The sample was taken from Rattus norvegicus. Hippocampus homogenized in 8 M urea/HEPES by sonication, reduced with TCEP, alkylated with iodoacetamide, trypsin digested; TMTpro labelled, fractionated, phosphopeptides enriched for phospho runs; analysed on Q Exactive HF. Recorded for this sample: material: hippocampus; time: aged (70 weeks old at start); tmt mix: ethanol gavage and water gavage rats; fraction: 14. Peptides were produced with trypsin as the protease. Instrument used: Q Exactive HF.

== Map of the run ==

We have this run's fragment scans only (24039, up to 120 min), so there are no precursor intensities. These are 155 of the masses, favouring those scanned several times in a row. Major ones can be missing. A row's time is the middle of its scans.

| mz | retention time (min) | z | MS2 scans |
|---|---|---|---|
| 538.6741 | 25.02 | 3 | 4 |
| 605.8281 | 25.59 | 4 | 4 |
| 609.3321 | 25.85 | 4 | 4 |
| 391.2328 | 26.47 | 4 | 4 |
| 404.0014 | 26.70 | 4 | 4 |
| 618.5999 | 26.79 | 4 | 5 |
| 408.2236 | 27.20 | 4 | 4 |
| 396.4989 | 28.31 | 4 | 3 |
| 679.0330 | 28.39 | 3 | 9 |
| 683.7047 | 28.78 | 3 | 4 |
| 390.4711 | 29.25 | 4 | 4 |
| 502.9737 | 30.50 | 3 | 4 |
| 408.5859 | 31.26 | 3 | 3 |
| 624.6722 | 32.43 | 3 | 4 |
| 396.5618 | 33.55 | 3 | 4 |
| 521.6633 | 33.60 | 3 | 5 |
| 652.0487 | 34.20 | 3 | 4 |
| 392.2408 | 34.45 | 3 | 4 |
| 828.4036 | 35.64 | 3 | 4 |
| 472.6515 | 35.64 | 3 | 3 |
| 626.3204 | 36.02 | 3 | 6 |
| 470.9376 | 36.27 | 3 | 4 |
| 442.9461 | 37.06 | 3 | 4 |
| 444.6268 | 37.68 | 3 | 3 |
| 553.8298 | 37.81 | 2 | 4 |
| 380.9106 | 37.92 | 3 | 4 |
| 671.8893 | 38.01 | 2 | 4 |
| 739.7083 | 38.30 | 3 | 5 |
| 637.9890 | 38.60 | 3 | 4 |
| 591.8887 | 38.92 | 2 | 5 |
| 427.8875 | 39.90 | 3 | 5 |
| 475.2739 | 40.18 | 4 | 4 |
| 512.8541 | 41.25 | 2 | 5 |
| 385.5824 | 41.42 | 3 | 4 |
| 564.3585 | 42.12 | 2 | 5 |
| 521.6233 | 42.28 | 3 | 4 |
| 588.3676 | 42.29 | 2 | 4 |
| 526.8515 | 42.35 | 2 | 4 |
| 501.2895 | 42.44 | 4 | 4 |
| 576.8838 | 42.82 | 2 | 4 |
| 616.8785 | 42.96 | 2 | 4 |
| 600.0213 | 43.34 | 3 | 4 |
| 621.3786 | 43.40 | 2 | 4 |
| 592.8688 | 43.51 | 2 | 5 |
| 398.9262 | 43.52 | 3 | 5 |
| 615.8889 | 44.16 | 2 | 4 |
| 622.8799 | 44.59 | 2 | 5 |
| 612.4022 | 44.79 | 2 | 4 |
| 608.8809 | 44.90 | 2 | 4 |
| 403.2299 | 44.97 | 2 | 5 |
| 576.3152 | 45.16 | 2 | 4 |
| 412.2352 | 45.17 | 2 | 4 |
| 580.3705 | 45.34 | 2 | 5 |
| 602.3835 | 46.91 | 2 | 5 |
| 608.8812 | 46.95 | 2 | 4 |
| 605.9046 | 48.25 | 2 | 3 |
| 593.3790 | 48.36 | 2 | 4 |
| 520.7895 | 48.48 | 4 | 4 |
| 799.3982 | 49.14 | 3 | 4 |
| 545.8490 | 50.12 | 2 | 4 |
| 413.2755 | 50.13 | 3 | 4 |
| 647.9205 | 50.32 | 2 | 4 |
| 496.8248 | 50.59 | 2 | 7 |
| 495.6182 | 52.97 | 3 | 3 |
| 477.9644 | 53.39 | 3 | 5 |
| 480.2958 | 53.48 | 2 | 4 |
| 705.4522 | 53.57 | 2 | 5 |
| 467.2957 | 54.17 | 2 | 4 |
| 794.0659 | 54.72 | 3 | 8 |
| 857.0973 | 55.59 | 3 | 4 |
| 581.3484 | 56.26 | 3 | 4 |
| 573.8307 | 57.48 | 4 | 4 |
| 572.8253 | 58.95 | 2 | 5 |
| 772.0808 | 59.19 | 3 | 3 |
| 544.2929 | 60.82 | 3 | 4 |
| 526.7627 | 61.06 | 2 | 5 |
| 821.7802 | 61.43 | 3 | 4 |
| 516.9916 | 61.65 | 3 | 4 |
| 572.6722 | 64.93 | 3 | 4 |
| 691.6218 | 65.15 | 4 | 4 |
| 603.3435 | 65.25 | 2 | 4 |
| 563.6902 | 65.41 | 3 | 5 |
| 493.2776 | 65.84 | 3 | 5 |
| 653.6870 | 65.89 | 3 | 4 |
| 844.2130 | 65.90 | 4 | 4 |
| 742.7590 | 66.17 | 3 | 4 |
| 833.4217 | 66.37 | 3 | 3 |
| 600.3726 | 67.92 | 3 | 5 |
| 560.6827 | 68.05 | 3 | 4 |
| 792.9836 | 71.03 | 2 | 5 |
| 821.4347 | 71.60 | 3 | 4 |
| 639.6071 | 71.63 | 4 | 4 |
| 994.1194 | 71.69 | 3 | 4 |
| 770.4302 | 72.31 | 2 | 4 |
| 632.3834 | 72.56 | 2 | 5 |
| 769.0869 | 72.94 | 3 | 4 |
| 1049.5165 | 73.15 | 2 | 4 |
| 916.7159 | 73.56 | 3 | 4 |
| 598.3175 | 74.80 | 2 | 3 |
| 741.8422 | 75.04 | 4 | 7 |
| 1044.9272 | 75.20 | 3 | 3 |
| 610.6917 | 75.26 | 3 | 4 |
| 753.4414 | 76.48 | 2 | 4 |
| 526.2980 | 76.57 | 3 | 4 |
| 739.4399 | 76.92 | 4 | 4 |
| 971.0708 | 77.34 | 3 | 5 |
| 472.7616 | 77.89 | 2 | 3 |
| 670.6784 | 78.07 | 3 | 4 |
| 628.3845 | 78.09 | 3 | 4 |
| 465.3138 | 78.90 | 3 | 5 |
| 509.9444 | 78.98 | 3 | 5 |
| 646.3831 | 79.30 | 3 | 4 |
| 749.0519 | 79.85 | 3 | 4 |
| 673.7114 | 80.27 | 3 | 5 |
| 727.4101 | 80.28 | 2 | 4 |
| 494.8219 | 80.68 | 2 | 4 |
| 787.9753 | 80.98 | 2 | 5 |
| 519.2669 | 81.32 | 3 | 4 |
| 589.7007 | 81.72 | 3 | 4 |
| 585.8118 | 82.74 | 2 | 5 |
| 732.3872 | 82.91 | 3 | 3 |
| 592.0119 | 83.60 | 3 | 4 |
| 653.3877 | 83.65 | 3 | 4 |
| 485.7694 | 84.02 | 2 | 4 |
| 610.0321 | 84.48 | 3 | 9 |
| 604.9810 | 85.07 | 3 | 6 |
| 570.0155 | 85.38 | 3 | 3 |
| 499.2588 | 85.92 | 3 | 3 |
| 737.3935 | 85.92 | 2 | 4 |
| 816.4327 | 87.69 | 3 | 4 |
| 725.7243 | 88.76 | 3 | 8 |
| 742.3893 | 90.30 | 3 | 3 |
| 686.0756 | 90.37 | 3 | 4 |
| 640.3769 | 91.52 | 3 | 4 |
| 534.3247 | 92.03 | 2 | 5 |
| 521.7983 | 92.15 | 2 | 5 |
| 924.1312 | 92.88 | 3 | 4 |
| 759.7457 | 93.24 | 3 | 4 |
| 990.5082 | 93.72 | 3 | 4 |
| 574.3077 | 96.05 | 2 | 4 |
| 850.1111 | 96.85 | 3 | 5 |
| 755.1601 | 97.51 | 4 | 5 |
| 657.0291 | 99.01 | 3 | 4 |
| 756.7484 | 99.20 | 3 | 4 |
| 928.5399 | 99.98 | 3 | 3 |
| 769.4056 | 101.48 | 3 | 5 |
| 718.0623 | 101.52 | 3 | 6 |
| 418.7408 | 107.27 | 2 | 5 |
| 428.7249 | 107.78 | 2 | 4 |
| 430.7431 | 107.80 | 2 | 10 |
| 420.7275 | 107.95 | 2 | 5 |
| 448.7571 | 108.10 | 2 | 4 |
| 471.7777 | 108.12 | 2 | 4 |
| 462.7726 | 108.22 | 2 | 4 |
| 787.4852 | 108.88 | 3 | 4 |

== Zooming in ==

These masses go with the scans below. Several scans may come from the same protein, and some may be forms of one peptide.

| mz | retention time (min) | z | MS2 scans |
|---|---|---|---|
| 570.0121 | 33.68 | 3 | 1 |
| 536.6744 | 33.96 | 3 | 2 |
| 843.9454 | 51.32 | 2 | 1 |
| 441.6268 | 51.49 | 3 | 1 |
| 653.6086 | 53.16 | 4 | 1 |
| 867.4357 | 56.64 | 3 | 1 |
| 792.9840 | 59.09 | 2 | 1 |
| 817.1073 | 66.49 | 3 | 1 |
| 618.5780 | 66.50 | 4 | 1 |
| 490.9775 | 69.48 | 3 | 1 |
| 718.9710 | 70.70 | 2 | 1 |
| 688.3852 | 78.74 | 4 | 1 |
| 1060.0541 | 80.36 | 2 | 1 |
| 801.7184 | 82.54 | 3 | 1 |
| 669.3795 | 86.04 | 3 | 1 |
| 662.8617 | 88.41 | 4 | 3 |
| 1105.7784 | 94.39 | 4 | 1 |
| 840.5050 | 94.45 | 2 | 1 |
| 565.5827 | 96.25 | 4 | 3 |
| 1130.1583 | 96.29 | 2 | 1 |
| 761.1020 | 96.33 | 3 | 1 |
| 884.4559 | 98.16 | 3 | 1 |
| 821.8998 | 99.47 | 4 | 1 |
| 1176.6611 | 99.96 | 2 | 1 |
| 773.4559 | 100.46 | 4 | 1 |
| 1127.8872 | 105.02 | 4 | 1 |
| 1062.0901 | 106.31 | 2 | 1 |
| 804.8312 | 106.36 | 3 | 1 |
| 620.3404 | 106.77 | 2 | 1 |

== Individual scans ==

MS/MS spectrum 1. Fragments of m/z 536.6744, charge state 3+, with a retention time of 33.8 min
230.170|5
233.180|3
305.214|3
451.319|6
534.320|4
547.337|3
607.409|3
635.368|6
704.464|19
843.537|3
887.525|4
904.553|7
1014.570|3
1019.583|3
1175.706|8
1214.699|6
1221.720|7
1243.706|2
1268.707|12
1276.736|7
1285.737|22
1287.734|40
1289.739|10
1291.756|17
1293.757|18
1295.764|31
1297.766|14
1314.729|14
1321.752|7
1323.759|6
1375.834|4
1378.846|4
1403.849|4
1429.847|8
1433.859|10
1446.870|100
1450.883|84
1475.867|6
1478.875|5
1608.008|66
Identified fragments:
m/z 1608.008: prec
m/z 704.464: y3
m/z 904.553: b6
m/z 451.319: y1
m/z 887.525: b6-NH3
m/z 305.214: tag ion
Rank 1: [+304.2071]-TVQIASRPK[+304.2071], 85%
From: RNA-binding protein with serine-rich domain 1 (Rnps1, A0A8I6AF86)

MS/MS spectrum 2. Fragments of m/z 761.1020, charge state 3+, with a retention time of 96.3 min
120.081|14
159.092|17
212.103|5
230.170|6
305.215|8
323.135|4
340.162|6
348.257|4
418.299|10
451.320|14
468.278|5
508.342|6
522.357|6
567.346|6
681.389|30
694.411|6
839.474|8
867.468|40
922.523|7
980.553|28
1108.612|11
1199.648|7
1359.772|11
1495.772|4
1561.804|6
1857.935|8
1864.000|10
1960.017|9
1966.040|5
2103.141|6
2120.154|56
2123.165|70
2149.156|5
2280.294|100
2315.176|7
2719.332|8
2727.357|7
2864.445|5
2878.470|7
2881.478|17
Identified fragments: nothing assigned
Rank 1: no reliable match

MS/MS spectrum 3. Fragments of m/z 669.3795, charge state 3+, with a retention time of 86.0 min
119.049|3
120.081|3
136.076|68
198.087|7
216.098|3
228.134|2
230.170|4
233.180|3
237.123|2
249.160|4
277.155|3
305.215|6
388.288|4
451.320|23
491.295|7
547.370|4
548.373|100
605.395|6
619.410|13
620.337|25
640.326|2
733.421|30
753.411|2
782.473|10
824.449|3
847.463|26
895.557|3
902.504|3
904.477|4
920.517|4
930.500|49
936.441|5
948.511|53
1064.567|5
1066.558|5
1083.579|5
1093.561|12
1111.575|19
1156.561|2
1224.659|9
Identified fragments:
m/z 548.373: y2
m/z 136.076: imm Y
m/z 948.511: b5
m/z 930.500: b5-H2O
m/z 733.421: b3
m/z 847.463: b4
m/z 620.337: b2
m/z 451.320: y1
m/z 1111.575: b6
m/z 619.410: y3
m/z 1093.561: b6-H2O
m/z 782.473: y4
m/z 1224.659: b7
m/z 198.087: int. NT-H2O
m/z 491.295: b1
m/z 305.215: tag ion
m/z 1083.579: a6
m/z 249.160: int. YL-CO
m/z 920.517: a5
m/z 277.155: int. YL
m/z 216.098: int. NT
m/z 895.557: y5
m/z 228.134: int. LN
Rank 1: [+304.2071]-WELNTYLYAPK[+304.2071], 99%
From: Protein O-GlcNAcase (Oga, Q8VIJ5)

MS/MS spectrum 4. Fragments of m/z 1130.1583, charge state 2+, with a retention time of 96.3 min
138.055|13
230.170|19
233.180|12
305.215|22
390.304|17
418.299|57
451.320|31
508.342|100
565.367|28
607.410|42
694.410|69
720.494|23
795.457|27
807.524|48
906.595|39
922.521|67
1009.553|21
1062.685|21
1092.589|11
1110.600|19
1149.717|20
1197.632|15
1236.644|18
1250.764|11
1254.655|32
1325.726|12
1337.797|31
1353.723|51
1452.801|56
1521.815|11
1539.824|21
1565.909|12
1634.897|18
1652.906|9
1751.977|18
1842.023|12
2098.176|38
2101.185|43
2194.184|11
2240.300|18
Identified fragments:
m/z 508.342: y2
m/z 694.410: b3
m/z 922.521: b5
m/z 418.299: b1
m/z 1452.801: b11
m/z 1353.723: b10
m/z 807.524: y5
m/z 607.410: y3
m/z 906.595: y6
m/z 1254.655: b9
m/z 451.320: y1
m/z 1337.797: y11
m/z 565.367: b2
m/z 720.494: y4
m/z 305.215: tag ion
m/z 1539.824: b12
m/z 1062.685: y8
m/z 1009.553: b6
m/z 1149.717: y9
m/z 1110.600: b7
m/z 1236.644: b9-H2O
m/z 1751.977: b14
m/z 1634.897: b13-H2O
m/z 390.304: a1
m/z 1197.632: b8
m/z 1565.909: y13
m/z 1325.726: a10
m/z 1842.023: y15
m/z 1092.589: b7-H2O
m/z 1250.764: y10
m/z 1521.815: b12-H2O
m/z 1652.906: b13
Rank 1: [+304.2071]-LFEIDSTSGVVSLVGK[+304.2071], 99%
From: Protocadherin 7 (Pcdh7, A0A8I6AB03)

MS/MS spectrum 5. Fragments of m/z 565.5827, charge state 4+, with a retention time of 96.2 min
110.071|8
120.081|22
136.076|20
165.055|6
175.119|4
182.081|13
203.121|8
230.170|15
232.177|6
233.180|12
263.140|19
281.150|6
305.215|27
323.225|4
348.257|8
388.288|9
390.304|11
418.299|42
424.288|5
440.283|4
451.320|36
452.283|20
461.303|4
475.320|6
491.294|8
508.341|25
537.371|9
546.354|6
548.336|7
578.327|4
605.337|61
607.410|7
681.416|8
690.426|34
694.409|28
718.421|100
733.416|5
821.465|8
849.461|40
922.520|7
The same neutral mass as scan 4, in a different charge state and at about the same time. Recurring here: scan 4's b1, b3, b5, y1, y2 and y3.
Identified fragments:
m/z 418.299: b1
m/z 451.320: y1
m/z 694.409: b3
m/z 305.215: tag ion
m/z 508.341: y2
m/z 120.081: imm F
m/z 390.304: a1
m/z 537.371: a2
m/z 607.410: y3
m/z 922.520: b5
Rank 1: [+304.2071]-LFEIDSTSGVVSLVGK[+304.2071], 90%
From: Protocadherin 7 (Pcdh7, A0A8I6AB03)

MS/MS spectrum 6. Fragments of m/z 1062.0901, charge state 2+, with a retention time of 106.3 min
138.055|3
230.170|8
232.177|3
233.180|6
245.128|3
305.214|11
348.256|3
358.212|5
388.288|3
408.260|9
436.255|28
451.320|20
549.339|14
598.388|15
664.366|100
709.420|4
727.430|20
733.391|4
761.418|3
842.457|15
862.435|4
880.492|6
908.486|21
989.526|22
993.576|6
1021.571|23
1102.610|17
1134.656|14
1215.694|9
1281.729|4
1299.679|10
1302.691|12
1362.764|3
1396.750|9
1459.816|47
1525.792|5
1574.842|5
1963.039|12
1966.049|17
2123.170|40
Identified fragments:
m/z 664.366: b3
m/z 1459.816: y9
m/z 2123.170: prec
m/z 436.255: b1
m/z 1021.571: b6
m/z 989.526: y5
m/z 908.486: b5
m/z 727.430: y3
m/z 451.320: y1
m/z 1102.610: y6
m/z 598.388: y2
m/z 842.457: y4
m/z 549.339: b2
m/z 1134.656: b7
m/z 305.214: tag ion
m/z 1396.750: b9
m/z 408.260: a1
m/z 1215.694: y7
m/z 880.492: a5
m/z 993.576: a6
m/z 1525.792: b10
m/z 1574.842: y10
m/z 358.212: int. PFL
m/z 709.420: y3-H2O
m/z 1281.729: b8
m/z 733.391: int. PFLLFD
m/z 245.128: int. PF
m/z 761.418: b4
m/z 1362.764: y8
Rank 1: [+304.2071]-MLDPFLLFDEFK[+304.2071], 99%
From: Pirin (Pir, Q5M827)

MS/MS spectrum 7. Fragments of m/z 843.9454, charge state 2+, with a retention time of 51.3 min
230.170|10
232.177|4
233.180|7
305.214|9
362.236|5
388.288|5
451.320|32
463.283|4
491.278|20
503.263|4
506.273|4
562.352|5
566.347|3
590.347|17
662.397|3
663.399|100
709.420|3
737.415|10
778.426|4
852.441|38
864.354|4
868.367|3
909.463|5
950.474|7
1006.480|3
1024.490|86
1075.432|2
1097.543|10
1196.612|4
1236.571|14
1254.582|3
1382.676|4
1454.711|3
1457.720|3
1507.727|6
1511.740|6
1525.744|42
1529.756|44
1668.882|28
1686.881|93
Identified fragments:
m/z 663.399: y3
m/z 1686.881: prec
m/z 1024.490: b7
m/z 852.441: b5
m/z 451.320: y1
m/z 491.278: b2
m/z 590.347: b3
m/z 1236.571: b9
m/z 737.415: b4
m/z 1097.543: y7
m/z 305.214: tag ion
m/z 950.474: y6
m/z 362.236: b1
m/z 562.352: a3
m/z 909.463: b6
m/z 1196.612: y8
m/z 778.426: y4
m/z 463.283: a2
m/z 1006.480: b7-H2O
m/z 709.420: a4
m/z 566.347: y2
Rank 1: [+304.2071]-GEVFDGDPDK[+304.2071], 99%
From: Mitochondrial import inner membrane translocase subunit TIM44 (Timm44, O35094)

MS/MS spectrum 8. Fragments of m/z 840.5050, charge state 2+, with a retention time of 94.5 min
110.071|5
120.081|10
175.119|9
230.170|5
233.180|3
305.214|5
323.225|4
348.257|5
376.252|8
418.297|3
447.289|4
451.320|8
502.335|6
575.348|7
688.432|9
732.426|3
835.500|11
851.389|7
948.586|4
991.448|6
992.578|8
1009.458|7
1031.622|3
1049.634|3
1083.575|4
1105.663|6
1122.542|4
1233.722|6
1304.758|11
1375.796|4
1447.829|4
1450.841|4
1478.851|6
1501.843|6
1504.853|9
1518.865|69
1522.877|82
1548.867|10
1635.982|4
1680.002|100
Identified fragments:
m/z 1680.002: prec
m/z 1304.758: y11
m/z 835.500: b5
m/z 120.081: imm F
m/z 688.432: b4
m/z 175.119: y1
m/z 376.252: b1
m/z 992.578: y8
m/z 575.348: b3
m/z 502.335: y4
m/z 1105.663: y9
m/z 1233.722: y10
m/z 305.214: tag ion
m/z 348.257: a1
m/z 447.289: b2
m/z 948.586: b6
m/z 1049.634: b7
m/z 732.426: y6
m/z 1031.622: b7-H2O
Rank 1: [+304.2071]-AAQIFITELTLR, 99%
From: Nuclear transcription factor Y subunit gamma (Nfyc, Q62725)

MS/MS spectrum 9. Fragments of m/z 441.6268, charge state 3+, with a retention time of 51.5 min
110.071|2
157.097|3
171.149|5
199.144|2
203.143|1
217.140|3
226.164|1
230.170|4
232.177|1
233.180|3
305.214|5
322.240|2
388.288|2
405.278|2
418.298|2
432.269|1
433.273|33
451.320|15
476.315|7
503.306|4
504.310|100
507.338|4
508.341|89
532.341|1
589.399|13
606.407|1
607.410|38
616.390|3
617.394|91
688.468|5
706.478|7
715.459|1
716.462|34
Identified fragments:
m/z 504.310: b2
m/z 617.394: b3
m/z 508.341: y2
m/z 607.410: y3
m/z 716.462: b4
m/z 433.273: b1
m/z 451.320: y1
m/z 589.399: a3
m/z 476.315: a2
m/z 706.478: y4
m/z 171.149: int. VV-CO
m/z 305.214: tag ion
m/z 688.468: y4-H2O
m/z 157.097: int. VG
m/z 405.278: a1
m/z 199.144: int. VV
m/z 226.164: y1^2
Rank 1: [+304.2071]-QALVVGK[+304.2071], 90%

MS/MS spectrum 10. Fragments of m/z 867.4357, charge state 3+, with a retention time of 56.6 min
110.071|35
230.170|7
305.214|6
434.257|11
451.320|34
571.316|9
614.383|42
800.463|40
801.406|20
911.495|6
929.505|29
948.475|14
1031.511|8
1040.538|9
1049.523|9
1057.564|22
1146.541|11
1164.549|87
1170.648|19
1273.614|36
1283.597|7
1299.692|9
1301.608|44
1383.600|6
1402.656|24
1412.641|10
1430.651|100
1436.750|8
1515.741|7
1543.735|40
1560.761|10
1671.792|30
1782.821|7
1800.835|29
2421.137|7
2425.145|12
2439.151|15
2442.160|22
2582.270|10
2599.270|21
Identified fragments:
m/z 1430.651: b9
m/z 1164.549: b7
m/z 1301.608: b8
m/z 614.383: y2
m/z 1543.735: b10
m/z 800.463: y3
m/z 1273.614: a8
m/z 110.071: imm H
m/z 451.320: y1
m/z 1671.792: b11
m/z 929.505: y4
m/z 1800.835: b12
m/z 1402.656: a9
m/z 1057.564: y5
m/z 801.406: b4
m/z 1170.648: y6
m/z 948.475: b5
m/z 1146.541: b7-H2O
m/z 434.257: b1
m/z 1412.641: b9-H2O
m/z 1049.523: b6
m/z 1040.538: y5-NH3
m/z 571.316: b2
m/z 1299.692: y7
m/z 1436.750: y8
m/z 1031.511: b6-H2O
m/z 1782.821: b12-H2O
m/z 1283.597: b8-H2O
m/z 1515.741: a10
m/z 911.495: y4-H2O
m/z 305.214: tag ion
Rank 1: [+304.2071]-EHTEFTDHELQEWYK[+304.2071], 99%
From: Hippocalcin-like protein 1 (Hpcal1, P62749)

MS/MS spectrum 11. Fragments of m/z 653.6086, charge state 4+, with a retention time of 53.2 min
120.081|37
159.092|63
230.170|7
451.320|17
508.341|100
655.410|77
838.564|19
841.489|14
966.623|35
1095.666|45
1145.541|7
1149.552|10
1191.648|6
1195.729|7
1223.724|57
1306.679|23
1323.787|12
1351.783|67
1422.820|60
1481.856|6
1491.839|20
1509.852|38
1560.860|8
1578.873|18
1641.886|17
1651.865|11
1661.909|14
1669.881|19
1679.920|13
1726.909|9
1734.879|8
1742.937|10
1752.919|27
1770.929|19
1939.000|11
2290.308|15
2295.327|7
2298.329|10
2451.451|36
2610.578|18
Identified fragments:
m/z 508.341: y2
m/z 655.410: y3
m/z 1351.783: b6
m/z 159.092: imm W
m/z 1422.820: b7
m/z 1223.724: b5
m/z 1095.666: b4
m/z 1509.852: b8
m/z 120.081: imm F
m/z 966.623: b3
m/z 1752.919: b10-H2O
m/z 1491.839: b8-H2O
m/z 1669.881: b9
m/z 1770.929: b10
m/z 838.564: b2
m/z 1641.886: a9
m/z 451.320: y1
m/z 841.489: y4
m/z 1323.787: a6
m/z 1651.865: b9-H2O
m/z 1939.000: b11-H2O
m/z 1742.937: a10
m/z 1195.729: a5
m/z 1481.856: a8
Rank 1: [+304.2071]-TK[+304.2071]QEQQASC[+57.0215]TWFGK[+304.2071], 99%
From: Peripheral plasma membrane protein CASK (Cask, Q62915)

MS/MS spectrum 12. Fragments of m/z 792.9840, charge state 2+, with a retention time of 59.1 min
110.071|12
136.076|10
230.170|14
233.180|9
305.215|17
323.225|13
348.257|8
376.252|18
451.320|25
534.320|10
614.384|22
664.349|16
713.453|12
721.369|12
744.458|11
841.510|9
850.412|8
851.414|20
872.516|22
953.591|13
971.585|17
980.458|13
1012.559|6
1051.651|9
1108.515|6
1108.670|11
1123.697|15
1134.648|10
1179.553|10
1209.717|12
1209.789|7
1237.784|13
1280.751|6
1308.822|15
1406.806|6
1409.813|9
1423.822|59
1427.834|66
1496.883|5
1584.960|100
Identified fragments:
m/z 1584.960: prec
m/z 451.320: y1
m/z 614.384: y2
m/z 872.516: b6
m/z 376.252: b1
m/z 305.215: tag ion
m/z 971.585: b7
m/z 713.453: y3
m/z 1209.717: y8
m/z 744.458: b5
m/z 1108.670: y7
m/z 534.320: b3
m/z 1134.648: b8
m/z 136.076: imm Y
m/z 1051.651: y6
m/z 841.510: y4
m/z 348.257: a1
Rank 1: [+304.2071]-ATGPLQVYK[+304.2071], 99%
From: Peroxisomal targeting signal 2 receptor (Pex7, Q498S5)

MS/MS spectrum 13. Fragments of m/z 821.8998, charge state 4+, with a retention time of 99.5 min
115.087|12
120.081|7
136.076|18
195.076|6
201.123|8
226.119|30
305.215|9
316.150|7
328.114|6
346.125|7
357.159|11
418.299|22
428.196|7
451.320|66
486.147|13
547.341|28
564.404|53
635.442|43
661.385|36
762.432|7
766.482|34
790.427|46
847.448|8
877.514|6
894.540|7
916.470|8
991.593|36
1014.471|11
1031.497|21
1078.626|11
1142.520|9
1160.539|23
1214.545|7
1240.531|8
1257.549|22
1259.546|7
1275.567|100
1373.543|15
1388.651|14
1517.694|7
Identified fragments:
m/z 1275.567: b9-H3PO4
m/z 451.320: y1
m/z 564.404: y2
m/z 790.427: b4
m/z 635.442: y3
m/z 991.593: y6
m/z 661.385: b3
m/z 766.482: y4
m/z 226.119: int. PQ
m/z 547.341: b2
m/z 1160.539: b8-H3PO4
m/z 418.299: b1
m/z 1031.497: b7-H3PO4
m/z 136.076: imm Y
m/z 1373.543: b9
m/z 1388.651: b10-H3PO4
m/z 357.159: int. PQM
m/z 1078.626: y7
m/z 305.215: tag ion
m/z 916.470: b6-H3PO4
m/z 847.448: b5
m/z 1517.694: b11-H3PO4
m/z 316.150: int. TDV
m/z 762.432: a4
m/z 428.196: int. PQMA
m/z 346.125: int. ETD
m/z 894.540: y5
m/z 328.114: int. ETD-H2O
m/z 877.514: y5-NH3
Rank 1: [+304.2071]-LENEGS[+79.9663]DEDIETDVLYSPQMALK[+304.2071], 98%
From: Protein O-GlcNAcase (Oga, Q8VIJ5)

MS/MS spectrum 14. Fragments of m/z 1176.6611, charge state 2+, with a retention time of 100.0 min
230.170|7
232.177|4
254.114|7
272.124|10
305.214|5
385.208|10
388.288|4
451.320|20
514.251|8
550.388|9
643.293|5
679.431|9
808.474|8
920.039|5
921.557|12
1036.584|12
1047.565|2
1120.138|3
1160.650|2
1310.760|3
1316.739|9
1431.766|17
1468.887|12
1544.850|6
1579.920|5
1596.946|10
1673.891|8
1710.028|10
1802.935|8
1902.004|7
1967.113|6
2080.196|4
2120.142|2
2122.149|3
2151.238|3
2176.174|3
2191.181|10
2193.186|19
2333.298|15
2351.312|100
Identified fragments:
m/z 451.320: y1
m/z 1431.766: b10
m/z 1036.584: y6
m/z 921.557: y5
m/z 1468.887: y7
m/z 1710.028: y9
m/z 385.208: b4
m/z 272.124: b3
m/z 1596.946: y8
m/z 1316.739: b9
m/z 679.431: y3
m/z 550.388: y2
m/z 1802.935: b13
m/z 808.474: y4
m/z 514.251: b5
m/z 1673.891: b12
m/z 254.114: b3-H2O
m/z 1902.004: b14
m/z 1544.850: b11
m/z 643.293: b6
m/z 305.214: tag ion
m/z 920.039: y10^2
m/z 1579.920: y8-NH3
m/z 1120.138: y14^2
Rank 1: [+42.0106]-ASALEELQK[+304.2071]DLEEVK[+304.2071], 99%
From: Calcyclin-binding protein (Cacybp, Q6AYK6)

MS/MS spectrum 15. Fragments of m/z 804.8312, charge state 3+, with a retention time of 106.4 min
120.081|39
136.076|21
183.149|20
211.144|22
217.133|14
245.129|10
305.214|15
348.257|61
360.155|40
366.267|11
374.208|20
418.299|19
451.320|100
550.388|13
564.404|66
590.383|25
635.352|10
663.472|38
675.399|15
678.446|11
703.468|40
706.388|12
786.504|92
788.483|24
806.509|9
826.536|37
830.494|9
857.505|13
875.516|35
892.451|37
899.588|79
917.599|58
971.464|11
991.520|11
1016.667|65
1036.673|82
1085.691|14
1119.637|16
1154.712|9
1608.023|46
Identified fragments:
m/z 451.320: y1
m/z 786.504: b5-H2O
m/z 1036.673: y6
m/z 899.588: b6-H2O
m/z 564.404: y2
m/z 1016.667: b7
m/z 917.599: b6
m/z 703.468: b4
m/z 663.472: y3
m/z 826.536: y4
m/z 590.383: b3
m/z 211.144: int. LP
m/z 136.076: imm Y
m/z 374.208: int. PLY
m/z 183.149: int. LP-CO
m/z 305.214: tag ion
m/z 1085.691: b8-H2O
Rank 1: [+304.2071]-VSVITLVSC[+57.0215]LPLYVLK[+304.2071], 99%
From: Phospholipid-transporting ATPase (Atp9a, A0A8I6GI47)

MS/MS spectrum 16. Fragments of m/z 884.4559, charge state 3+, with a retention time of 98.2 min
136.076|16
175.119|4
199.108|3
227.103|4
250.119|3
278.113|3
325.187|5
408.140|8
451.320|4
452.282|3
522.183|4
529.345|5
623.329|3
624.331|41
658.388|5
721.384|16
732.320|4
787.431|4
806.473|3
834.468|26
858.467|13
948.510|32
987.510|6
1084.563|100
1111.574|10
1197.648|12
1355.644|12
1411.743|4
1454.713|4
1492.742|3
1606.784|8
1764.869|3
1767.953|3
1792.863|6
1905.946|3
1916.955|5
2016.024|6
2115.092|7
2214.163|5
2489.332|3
Identified fragments:
m/z 1084.563: y10
m/z 624.331: b3
m/z 948.510: b6
m/z 834.468: b5
m/z 721.384: b4
m/z 136.076: imm Y
m/z 858.467: y8
m/z 1197.648: y11
m/z 1355.644: b9
m/z 1111.574: b7
m/z 408.140: int. YED
m/z 987.510: y9
m/z 325.187: int. PLN
m/z 658.388: y6
m/z 529.345: y5
m/z 1411.743: y13
m/z 175.119: y1
m/z 787.431: y7
m/z 522.183: int. NYED
m/z 1454.713: b10
m/z 227.103: int. PE
m/z 732.320: int. PLNYED
m/z 806.473: a5
m/z 278.113: int. NY
m/z 250.119: int. NY-CO
m/z 199.108: int. PE-CO
m/z 452.282: b1
Rank 1: [+304.2071]-FGDPLNYEDVIPEAEEAGIIR, 99%
From: Integrin subunit alpha D (Itgam, A0A0G2K4L8)

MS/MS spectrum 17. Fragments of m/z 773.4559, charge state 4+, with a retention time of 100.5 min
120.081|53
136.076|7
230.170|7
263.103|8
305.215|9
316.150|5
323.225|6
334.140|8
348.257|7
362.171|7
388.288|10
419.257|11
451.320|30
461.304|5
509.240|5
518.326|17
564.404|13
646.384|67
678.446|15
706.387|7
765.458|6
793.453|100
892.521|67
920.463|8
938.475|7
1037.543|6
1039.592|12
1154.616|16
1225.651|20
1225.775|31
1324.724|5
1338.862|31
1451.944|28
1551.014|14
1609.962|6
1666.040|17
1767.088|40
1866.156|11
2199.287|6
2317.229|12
Identified fragments:
m/z 793.453: b4
m/z 892.521: b5
m/z 646.384: b3
m/z 120.081: imm F
m/z 1767.088: y10
m/z 1338.862: y6
m/z 1225.775: y5
m/z 451.320: y1
m/z 1451.944: y7
m/z 1225.651: b8
m/z 518.326: b2
m/z 1666.040: y9
m/z 1154.616: b7
m/z 678.446: y3
m/z 1551.014: y8
m/z 564.404: y2
m/z 1039.592: b6
m/z 419.257: b1
m/z 1866.156: y11
m/z 305.215: tag ion
m/z 263.103: int. FD
m/z 334.140: int. FDA
m/z 362.171: int. VFD
m/z 765.458: a4
m/z 2199.287: y14
m/z 316.150: int. VTD
m/z 509.240: int. FVFD
m/z 1324.724: b9
Rank 1: [+304.2071]-NVQFVFDAVTDVIIK[+304.2071]N[+0.9840]NLK[+304.2071], 95%
From: Guanine nucleotide-binding protein G(i) subunit alpha-2 (Gnai2, P04897) (or a close relative)

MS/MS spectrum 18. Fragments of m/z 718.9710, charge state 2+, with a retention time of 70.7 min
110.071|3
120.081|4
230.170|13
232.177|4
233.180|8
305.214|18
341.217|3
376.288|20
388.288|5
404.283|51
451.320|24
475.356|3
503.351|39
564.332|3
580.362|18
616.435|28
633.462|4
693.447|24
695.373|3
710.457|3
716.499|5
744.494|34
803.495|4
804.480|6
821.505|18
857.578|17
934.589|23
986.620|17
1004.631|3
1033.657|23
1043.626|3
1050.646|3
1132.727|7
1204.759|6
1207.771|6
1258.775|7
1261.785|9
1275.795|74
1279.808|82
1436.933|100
Identified fragments:
m/z 1436.933: prec
m/z 404.283: b1
m/z 503.351: b2
m/z 744.494: b4
m/z 616.435: b3
m/z 451.320: y1
m/z 693.447: y3
m/z 934.589: y5
m/z 1033.657: y6
m/z 376.288: a1
m/z 305.214: tag ion
m/z 821.505: y4
m/z 580.362: y2
m/z 986.620: b6
m/z 857.578: b5
m/z 804.480: y4-NH3
m/z 716.499: a4
m/z 803.495: y4-H2O
m/z 475.356: a2
m/z 710.457: prec-NH3^2
m/z 341.217: int. VLQ
Rank 1: [+304.2071]-VVLQLEK[+304.2071], 99%
From: Inositol polyphosphate-5-phosphatase A (Inpp5a, D3ZZX1) (or a close relative)

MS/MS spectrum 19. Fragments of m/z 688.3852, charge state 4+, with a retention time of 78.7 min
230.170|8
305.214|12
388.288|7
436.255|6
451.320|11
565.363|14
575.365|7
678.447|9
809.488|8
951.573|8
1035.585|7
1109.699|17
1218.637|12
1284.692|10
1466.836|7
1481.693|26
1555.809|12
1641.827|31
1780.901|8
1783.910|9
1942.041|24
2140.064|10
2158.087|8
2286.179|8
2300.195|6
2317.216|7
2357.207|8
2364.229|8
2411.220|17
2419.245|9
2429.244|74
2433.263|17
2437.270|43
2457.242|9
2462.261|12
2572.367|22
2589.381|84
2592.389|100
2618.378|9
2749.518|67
Identified fragments:
m/z 1641.827: y11
m/z 1942.041: b11
m/z 1109.699: b4
m/z 565.363: y2
m/z 305.214: tag ion
m/z 451.320: y1
m/z 1284.692: y8
m/z 678.447: y3
m/z 809.488: y4
m/z 1466.836: b7
m/z 2300.195: b14
m/z 436.255: b1
Rank 1: [+304.2071]-MQLK[+304.2071]PMEINPEMLNK[+304.2071] with a sodium ion in place of a proton (+21.982 Da); the site is not settled, 90%
From: Ubiquitin carboxyl-terminal hydrolase isozyme L1 (Uchl1, Q00981)

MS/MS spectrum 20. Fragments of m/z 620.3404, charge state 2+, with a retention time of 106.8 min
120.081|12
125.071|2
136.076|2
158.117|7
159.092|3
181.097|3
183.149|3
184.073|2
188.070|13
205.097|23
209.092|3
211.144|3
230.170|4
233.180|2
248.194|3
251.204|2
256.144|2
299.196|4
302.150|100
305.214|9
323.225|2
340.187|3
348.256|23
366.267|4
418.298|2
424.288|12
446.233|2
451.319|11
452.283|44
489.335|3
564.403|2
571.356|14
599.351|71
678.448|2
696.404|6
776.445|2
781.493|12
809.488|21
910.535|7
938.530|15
Identified fragments:
m/z 302.150: y2
m/z 599.351: b2
m/z 452.283: b1
m/z 205.097: y1
m/z 809.488: b4
m/z 938.530: b5
m/z 571.356: a2
m/z 424.288: a1
m/z 120.081: imm F
m/z 781.493: a4
m/z 305.214: tag ion
m/z 910.535: a5
m/z 696.404: b3
m/z 183.149: int. PL-CO
m/z 159.092: imm W
m/z 211.144: int. PL
m/z 340.187: int. PLE
Rank 1: [+304.2071]-FFPLEPW, 99%
From: D-dopachrome decarboxylase (Ddt, P80254)

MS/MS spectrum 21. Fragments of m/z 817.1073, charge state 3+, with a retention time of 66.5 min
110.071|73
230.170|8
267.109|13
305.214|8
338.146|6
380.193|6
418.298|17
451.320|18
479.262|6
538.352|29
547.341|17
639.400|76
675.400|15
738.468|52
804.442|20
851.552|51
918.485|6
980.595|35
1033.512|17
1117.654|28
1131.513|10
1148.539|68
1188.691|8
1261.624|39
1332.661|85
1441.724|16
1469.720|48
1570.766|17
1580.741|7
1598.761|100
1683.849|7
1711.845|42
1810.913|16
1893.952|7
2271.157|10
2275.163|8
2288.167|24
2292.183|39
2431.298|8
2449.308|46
Identified fragments:
m/z 1598.761: b11
m/z 1332.661: b9
m/z 639.400: y3
m/z 110.071: imm H
m/z 1148.539: b7
m/z 738.468: y4
m/z 851.552: y5
m/z 1469.720: b10
m/z 2449.308: prec
m/z 1711.845: b12
m/z 1261.624: b8
m/z 980.595: y6
m/z 538.352: y2
m/z 1117.654: y7
m/z 804.442: b4
m/z 451.320: y1
m/z 1570.766: a11
m/z 547.341: b2
m/z 1033.512: b6
m/z 418.298: b1
m/z 1810.913: b13
m/z 1441.724: a10
m/z 675.400: b3
m/z 267.109: int. HE
m/z 1131.513: b7-NH3
m/z 305.214: tag ion
m/z 1188.691: y8
m/z 1683.849: a12
m/z 1580.741: b11-H2O
m/z 1893.952: b14-H2O
m/z 338.146: int. AHE
m/z 380.193: int. HEL
m/z 918.485: b5
m/z 479.262: int. HELV
Rank 1: [+304.2071]-LEQENDDLAHELVTSK[+304.2071], 99%
From: RAB GTPase activating protein 1 (Rabgap1, D3ZX42)

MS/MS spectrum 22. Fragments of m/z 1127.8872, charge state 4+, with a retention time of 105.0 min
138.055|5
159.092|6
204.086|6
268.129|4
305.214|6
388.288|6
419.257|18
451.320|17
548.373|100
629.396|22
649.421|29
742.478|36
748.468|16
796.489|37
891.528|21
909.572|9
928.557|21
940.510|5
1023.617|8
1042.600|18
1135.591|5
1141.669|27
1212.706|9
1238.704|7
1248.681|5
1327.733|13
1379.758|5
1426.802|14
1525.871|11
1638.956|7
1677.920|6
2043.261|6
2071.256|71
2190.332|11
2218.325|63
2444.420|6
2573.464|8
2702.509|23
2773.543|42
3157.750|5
Identified fragments:
m/z 548.373: y2
m/z 2071.256: b13
m/z 2218.325: b14
m/z 2773.543: b19
m/z 796.489: y4
m/z 742.478: b4
m/z 649.421: y3
m/z 1141.669: b7
m/z 2702.509: b18
m/z 629.396: b3
m/z 928.557: b5
m/z 1042.600: b6
m/z 419.257: b1
m/z 451.320: y1
m/z 1426.802: b10
m/z 1327.733: b9
m/z 1525.871: b11
m/z 2190.332: a14
m/z 1212.706: b8
m/z 909.572: y5
m/z 2573.464: b17
m/z 1023.617: y6
m/z 1238.704: y8
m/z 1638.956: b12
m/z 305.214: tag ion
m/z 2444.420: b16
m/z 159.092: imm W
m/z 2043.261: a13
m/z 3157.750: b23
Rank 1: [+304.2071]-NPILWNVADVVIK[+304.2071]FPEEEAPSTVLSQNLFTPK[+304.2071], 99%
From: Dolichyl-diphosphooligosaccharide--protein glycosyltransferase subunit 2 (Rpn2, P25235)

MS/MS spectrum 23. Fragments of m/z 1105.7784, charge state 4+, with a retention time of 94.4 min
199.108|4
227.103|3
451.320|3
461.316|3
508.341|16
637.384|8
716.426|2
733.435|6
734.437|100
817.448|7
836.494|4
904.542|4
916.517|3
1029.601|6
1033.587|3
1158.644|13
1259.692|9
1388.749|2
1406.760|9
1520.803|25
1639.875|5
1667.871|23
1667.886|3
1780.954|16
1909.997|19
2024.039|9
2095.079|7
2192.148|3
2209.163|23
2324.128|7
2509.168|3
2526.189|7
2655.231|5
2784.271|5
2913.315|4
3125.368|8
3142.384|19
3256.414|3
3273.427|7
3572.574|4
Identified fragments:
m/z 734.437: y4
m/z 1520.803: b11
m/z 1667.871: b12
m/z 1909.997: b14
m/z 1780.954: b13
m/z 508.341: y2
m/z 1158.644: b8
m/z 2024.039: b15
m/z 1406.760: b10
m/z 1259.692: b9
m/z 637.384: y3
m/z 3125.368: b25-H2O
m/z 2095.079: b16
m/z 817.448: b5
m/z 1029.601: b7
m/z 1639.875: a12
m/z 199.108: int. PE-CO
m/z 904.542: y6
m/z 227.103: int. PE
m/z 1033.587: y7
m/z 451.320: y1
m/z 3256.414: b26-H2O
m/z 916.517: b6
m/z 2509.168: b20-H2O
m/z 461.316: b1
m/z 1388.749: b10-H2O
m/z 716.426: y4-H2O
Rank 1: [+304.2071]-RPSGDVLETFNFLENADDSDEEENDMIEGIPEGK[+304.2071], 99%
From: Striatin-3 (Strn3, P58405)

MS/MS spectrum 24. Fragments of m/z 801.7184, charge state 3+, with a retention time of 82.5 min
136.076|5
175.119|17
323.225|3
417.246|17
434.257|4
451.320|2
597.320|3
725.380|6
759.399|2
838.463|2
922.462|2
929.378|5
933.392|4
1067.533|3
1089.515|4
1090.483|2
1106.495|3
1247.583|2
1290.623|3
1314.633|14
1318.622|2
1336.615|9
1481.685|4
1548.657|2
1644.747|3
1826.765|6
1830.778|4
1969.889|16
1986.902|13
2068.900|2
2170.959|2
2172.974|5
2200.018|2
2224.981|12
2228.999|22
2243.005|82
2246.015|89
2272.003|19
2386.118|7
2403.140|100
Identified fragments:
m/z 2403.140: prec
m/z 175.119: y1
m/z 417.246: y3
m/z 1969.889: y16
m/z 1314.633: y11
m/z 1986.902: b14
m/z 725.380: b3
m/z 136.076: imm Y
m/z 1089.515: b6
m/z 434.257: b1
m/z 1481.685: b10
m/z 1644.747: b11
m/z 597.320: b2
m/z 1290.623: a9
m/z 1318.622: b9
m/z 759.399: y6
m/z 922.462: y7
m/z 838.463: b4
m/z 1247.583: b8
m/z 1548.657: y13-NH3
Rank 1: [+304.2071]-EYQLNDSAAYYLNDLER plus a sodium ion in place of a proton (+21.982 Da), site not determined, 90%
From: Guanine nucleotide-binding protein G(i) subunit alpha-2 (Gnai2, P04897)

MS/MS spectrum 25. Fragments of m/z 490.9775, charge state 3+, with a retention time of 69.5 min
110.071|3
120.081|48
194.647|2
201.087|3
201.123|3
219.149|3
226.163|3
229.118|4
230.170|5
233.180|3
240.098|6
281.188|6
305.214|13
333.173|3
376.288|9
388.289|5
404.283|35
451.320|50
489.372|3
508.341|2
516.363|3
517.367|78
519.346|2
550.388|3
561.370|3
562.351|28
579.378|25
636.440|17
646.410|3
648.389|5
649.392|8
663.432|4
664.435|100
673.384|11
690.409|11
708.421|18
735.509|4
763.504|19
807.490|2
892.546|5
Identified fragments:
m/z 664.435: b3
m/z 517.367: b2
m/z 451.320: y1
m/z 120.081: imm F
m/z 404.283: b1
m/z 562.351: y2-NH3
m/z 579.378: y2
m/z 763.504: b4
m/z 708.421: y3
m/z 636.440: a3
m/z 305.214: tag ion
m/z 690.409: y3-H2O
m/z 376.288: a1
m/z 892.546: b5
m/z 735.509: a4
m/z 229.118: int. VE
m/z 201.123: int. VE-CO
m/z 561.370: y2-H2O
m/z 489.372: a2
m/z 226.163: y1^2
m/z 807.490: y4
Rank 1: [+304.2071]-VLFVEQK[+304.2071], 99%
From: Large ribosomal subunit protein bL33m (Mrpl33, A6HA41)

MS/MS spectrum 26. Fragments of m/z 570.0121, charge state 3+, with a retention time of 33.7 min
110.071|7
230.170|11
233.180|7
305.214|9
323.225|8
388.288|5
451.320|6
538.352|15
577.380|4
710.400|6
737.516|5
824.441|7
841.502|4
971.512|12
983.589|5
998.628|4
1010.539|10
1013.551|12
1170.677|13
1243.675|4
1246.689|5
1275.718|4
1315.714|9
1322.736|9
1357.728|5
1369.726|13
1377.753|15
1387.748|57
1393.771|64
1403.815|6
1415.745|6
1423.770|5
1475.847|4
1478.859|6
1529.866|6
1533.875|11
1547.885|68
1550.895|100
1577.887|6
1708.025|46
Identified fragments:
m/z 1708.025: prec
m/z 538.352: y2
m/z 1170.677: b5
m/z 971.512: y6
m/z 305.214: tag ion
m/z 824.441: y5
m/z 710.400: y4
m/z 451.320: y1
m/z 737.516: b1
m/z 998.628: b3
Rank 1: [+304.2071]-K[+304.2071]FNGDSK[+304.2071], 90%
From: Serine/threonine-protein kinase RIO3 (Riok3, D3ZND9)

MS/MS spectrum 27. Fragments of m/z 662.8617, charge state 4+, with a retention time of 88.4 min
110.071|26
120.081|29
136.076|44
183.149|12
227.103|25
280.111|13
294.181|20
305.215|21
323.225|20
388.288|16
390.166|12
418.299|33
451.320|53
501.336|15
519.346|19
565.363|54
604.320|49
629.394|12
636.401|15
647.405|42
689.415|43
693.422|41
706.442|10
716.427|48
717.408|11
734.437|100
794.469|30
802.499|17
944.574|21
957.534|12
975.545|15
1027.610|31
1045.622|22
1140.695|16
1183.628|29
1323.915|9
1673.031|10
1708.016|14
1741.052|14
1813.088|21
Identified fragments:
m/z 734.437: b4
m/z 565.363: y2
m/z 451.320: y1
m/z 716.427: b4-H2O
m/z 136.076: imm Y
m/z 647.405: b3
m/z 693.422: y4
m/z 418.299: b1
m/z 1027.610: b7-H2O
m/z 794.469: y5
m/z 120.081: imm F
m/z 1183.628: y8
m/z 227.103: int. PE
m/z 1045.622: b7
m/z 944.574: b6
m/z 305.215: tag ion
m/z 519.346: b2
m/z 1140.695: b8-H2O
m/z 501.336: b2-H2O
m/z 636.401: y3
m/z 629.394: b3-H2O
m/z 957.534: y6
m/z 390.166: int. PEY
m/z 717.408: b4-NH3
m/z 706.442: a4
Rank 1: [+304.2071]-ITQSPLTIC[+57.0215]FPEYTGANK[+304.2071], 99%
From: Guanine nucleotide-binding protein G(i) subunit alpha-2 (Gnai2, P04897)

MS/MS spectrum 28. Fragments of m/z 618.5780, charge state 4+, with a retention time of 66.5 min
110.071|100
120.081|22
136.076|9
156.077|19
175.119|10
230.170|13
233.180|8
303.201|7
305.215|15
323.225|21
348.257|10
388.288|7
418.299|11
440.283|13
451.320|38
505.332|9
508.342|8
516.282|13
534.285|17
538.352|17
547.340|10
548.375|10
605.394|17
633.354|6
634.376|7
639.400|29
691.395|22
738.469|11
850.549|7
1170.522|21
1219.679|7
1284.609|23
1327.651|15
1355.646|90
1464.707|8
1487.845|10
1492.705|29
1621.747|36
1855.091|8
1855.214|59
Identified fragments:
m/z 110.071: imm H
m/z 451.320: y1
m/z 639.400: y3
m/z 1170.522: b7
m/z 538.352: y2
m/z 305.215: tag ion
m/z 418.299: b1
m/z 738.469: y4
m/z 547.340: b2
Rank 1: [+304.2071]-LEQENDDLAHELVTSK[+304.2071] plus a sodium ion in place of a proton (+21.982 Da), site not determined, 40%
From: RAB GTPase activating protein 1 (Rabgap1, D3ZX42), if the peptide is right

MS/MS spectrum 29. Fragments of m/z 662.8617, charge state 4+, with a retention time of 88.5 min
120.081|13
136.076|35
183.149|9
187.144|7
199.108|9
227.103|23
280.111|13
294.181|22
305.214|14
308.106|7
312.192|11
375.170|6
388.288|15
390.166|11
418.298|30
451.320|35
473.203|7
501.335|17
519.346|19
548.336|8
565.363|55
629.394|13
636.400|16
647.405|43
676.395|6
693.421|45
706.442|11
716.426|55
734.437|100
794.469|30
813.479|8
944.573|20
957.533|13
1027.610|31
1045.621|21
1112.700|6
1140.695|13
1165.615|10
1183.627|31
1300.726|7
The same precursor as scan 27 and at about the same time. The peaks in common include scan 27's b7, y1, y2, y3, y4, y5, y6 and y8.
Identified fragments:
m/z 734.437: b4
m/z 716.426: b4-H2O
m/z 565.363: y2
m/z 693.421: y4
m/z 647.405: b3
m/z 136.076: imm Y
m/z 451.320: y1
m/z 1183.627: y8
m/z 1027.610: b7-H2O
m/z 418.298: b1
m/z 794.469: y5
m/z 227.103: int. PE
m/z 294.181: int. PLT-H2O
m/z 1045.621: b7
m/z 944.573: b6
m/z 519.346: b2
m/z 501.335: b2-H2O
m/z 636.400: y3
m/z 305.214: tag ion
m/z 1140.695: b8-H2O
m/z 120.081: imm F
m/z 957.533: y6
m/z 280.111: int. C[+57.0215]F-CO
m/z 629.394: b3-H2O
m/z 390.166: int. PEY
m/z 706.442: a4
m/z 312.192: int. PLT
m/z 1165.615: y8-H2O
m/z 199.108: int. PE-CO
m/z 813.479: b5-H2O
m/z 548.336: y2-NH3
m/z 308.106: int. C[+57.0215]F
m/z 1300.726: b9-H2O
m/z 676.395: y4-NH3
m/z 375.170: int. TIC[+57.0215]
Rank 1: [+304.2071]-ITQSPLTIC[+57.0215]FPEYTGANK[+304.2071], 99%
From: Guanine nucleotide-binding protein G(i) subunit alpha-2 (Gnai2, P04897)

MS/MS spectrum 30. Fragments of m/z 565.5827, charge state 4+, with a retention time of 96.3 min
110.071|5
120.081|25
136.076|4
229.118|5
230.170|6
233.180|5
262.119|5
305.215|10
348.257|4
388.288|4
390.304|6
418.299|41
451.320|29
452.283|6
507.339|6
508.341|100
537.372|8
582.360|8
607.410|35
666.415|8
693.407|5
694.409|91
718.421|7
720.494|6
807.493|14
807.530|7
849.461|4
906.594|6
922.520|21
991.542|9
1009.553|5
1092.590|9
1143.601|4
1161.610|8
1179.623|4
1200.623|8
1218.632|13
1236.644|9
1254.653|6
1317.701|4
Same precursor as scan 5 and at about the same time. The peaks in common include that scan's b1, b3, b5, y1, y2 and y3.
Identified fragments:
m/z 508.341: y2
m/z 694.409: b3
m/z 418.299: b1
m/z 607.410: y3
m/z 451.320: y1
m/z 120.081: imm F
m/z 922.520: b5
m/z 807.493: b4
m/z 305.215: tag ion
m/z 1236.644: b9-H2O
m/z 991.542: b6-H2O
m/z 1092.590: b7-H2O
m/z 537.372: a2
m/z 666.415: a3
m/z 807.530: y5
m/z 390.304: a1
m/z 1254.653: b9
m/z 906.594: y6
m/z 720.494: y4
m/z 229.118: int. ID
m/z 1009.553: b6
m/z 1179.623: b8-H2O
Rank 1: [+304.2071]-LFEIDSTSGVVSLVGK[+304.2071], 99%
From: Protocadherin 7 (Pcdh7, A0A8I6AB03)

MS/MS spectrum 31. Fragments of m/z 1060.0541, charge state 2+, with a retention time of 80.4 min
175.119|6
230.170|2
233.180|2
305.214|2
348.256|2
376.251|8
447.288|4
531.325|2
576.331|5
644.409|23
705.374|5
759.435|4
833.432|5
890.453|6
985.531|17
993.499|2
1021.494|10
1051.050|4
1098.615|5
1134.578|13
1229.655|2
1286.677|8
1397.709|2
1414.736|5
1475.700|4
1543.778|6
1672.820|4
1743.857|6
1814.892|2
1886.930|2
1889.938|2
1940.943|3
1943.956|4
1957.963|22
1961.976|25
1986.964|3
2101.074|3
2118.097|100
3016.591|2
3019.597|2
Identified fragments:
m/z 644.409: y6
m/z 985.531: y9
m/z 1134.578: b8
m/z 1021.494: b7
m/z 1286.677: y12
m/z 376.251: b1
m/z 1743.857: y16
m/z 890.453: b6
m/z 1543.778: y14
m/z 175.119: y1
m/z 1098.615: y10
m/z 705.374: b4
m/z 1414.736: y13
m/z 576.331: b3
m/z 833.432: b5
m/z 759.435: y7
m/z 1051.050: prec-H2O^2
m/z 447.288: b2
m/z 1672.820: y15
m/z 1475.700: b11
m/z 1397.709: y13-NH3
m/z 305.214: tag ion
m/z 1229.655: y11
m/z 993.499: a7
m/z 348.256: a1
m/z 1814.892: b15-NH3
m/z 531.325: y5
Rank 1: [+304.2071]-AAEEQGMLPEDLSGVIR, 99%
From: Guanine nucleotide-binding protein G(i) subunit alpha-2 (Gnai2, P04897)

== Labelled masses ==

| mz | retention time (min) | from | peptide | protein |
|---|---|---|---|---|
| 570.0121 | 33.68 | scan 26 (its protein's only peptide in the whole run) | [+304.2071]-K[+304.2071]FNGDSK[+304.2071] | Riok3 (rests on one peptide) |
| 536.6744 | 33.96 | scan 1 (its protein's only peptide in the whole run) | [+304.2071]-TVQIASRPK[+304.2071] | Rnps1 (rests on one peptide) |
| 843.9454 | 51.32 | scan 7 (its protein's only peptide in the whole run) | [+304.2071]-GEVFDGDPDK[+304.2071] | Timm44 (rests on one peptide) |
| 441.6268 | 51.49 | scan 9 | [+304.2071]-QALVVGK[+304.2071] | - |
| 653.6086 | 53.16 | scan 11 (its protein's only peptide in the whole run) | [+304.2071]-TK[+304.2071]QEQQASC[+57.0215]TWFGK[+304.2071] | Cask (rests on one peptide) |
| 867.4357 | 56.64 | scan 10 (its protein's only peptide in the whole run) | [+304.2071]-EHTEFTDHELQEWYK[+304.2071] | Hpcal1 (rests on one peptide) |
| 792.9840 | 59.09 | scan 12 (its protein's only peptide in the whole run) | [+304.2071]-ATGPLQVYK[+304.2071] | Pex7 (rests on one peptide) |
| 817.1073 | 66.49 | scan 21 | [+304.2071]-LEQENDDLAHELVTSK[+304.2071] | Rabgap1 |
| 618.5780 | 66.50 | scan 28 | [+304.2071]-LEQENDDLAHELVTSK[+304.2071] with a sodium ion in place of a proton (+21.982 Da) (unlocalised) (only a guess) | Rabgap1, if the peptide is right |
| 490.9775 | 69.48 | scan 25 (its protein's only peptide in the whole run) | [+304.2071]-VLFVEQK[+304.2071] | Mrpl33 (rests on one peptide) |
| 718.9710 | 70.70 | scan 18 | [+304.2071]-VVLQLEK[+304.2071] | Inpp5a (or a close relative) |
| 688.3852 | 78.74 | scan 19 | [+304.2071]-MQLK[+304.2071]PMEINPEMLNK[+304.2071], carrying a sodium ion in place of a proton (+21.982 Da) at an undetermined site | Uchl1 |
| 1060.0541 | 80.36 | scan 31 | [+304.2071]-AAEEQGMLPEDLSGVIR | Gnai2 |
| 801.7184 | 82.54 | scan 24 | [+304.2071]-EYQLNDSAAYYLNDLER, carrying a sodium ion in place of a proton (+21.982 Da) at an undetermined site | Gnai2 |
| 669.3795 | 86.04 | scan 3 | [+304.2071]-WELNTYLYAPK[+304.2071] | Oga |
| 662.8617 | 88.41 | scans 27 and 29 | [+304.2071]-ITQSPLTIC[+57.0215]FPEYTGANK[+304.2071] | Gnai2 |
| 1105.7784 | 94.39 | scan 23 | [+304.2071]-RPSGDVLETFNFLENADDSDEEENDMIEGIPEGK[+304.2071] | Strn3 |
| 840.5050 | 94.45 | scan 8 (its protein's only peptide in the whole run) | [+304.2071]-AAQIFITELTLR | Nfyc (rests on one peptide) |
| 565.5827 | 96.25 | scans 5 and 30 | [+304.2071]-LFEIDSTSGVVSLVGK[+304.2071] | Pcdh7 |
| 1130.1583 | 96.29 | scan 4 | [+304.2071]-LFEIDSTSGVVSLVGK[+304.2071] | Pcdh7 |
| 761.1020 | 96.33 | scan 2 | unlabelled | - |
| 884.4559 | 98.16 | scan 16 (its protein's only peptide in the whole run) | [+304.2071]-FGDPLNYEDVIPEAEEAGIIR | Itgam (rests on one peptide) |
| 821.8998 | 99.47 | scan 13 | [+304.2071]-LENEGS[+79.9663]DEDIETDVLYSPQMALK[+304.2071] | Oga |
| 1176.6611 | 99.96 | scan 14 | [+42.0106]-ASALEELQK[+304.2071]DLEEVK[+304.2071] | Cacybp |
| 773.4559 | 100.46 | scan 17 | [+304.2071]-NVQFVFDAVTDVIIK[+304.2071]N[+0.9840]NLK[+304.2071] | Gnai2 (or a close relative) |
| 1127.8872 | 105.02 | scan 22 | [+304.2071]-NPILWNVADVVIK[+304.2071]FPEEEAPSTVLSQNLFTPK[+304.2071] | Rpn2 |
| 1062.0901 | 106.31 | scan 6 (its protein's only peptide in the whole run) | [+304.2071]-MLDPFLLFDEFK[+304.2071] | Pir (rests on one peptide) |
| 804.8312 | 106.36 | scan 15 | [+304.2071]-VSVITLVSC[+57.0215]LPLYVLK[+304.2071] | Atp9a |
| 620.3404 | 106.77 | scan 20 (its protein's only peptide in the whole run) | [+304.2071]-FFPLEPW | Ddt (rests on one peptide) |

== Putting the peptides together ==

- Scans 3 and 13: 2 peptides of Protein O-GlcNAcase (Oga, Q8VIJ5). These scans cover residues 88-98 and 359-381 of its 916 residues.
- Scans 17, 24, 27, 29 and 31: 4 peptides of Guanine nucleotide-binding protein G(i) subunit alpha-2 (Gnai2, P04897). These scans cover residues 113-129, 146-162, 279-296 and 332-350 of its 355 residues. 1 of the peptides could also come from a close relative.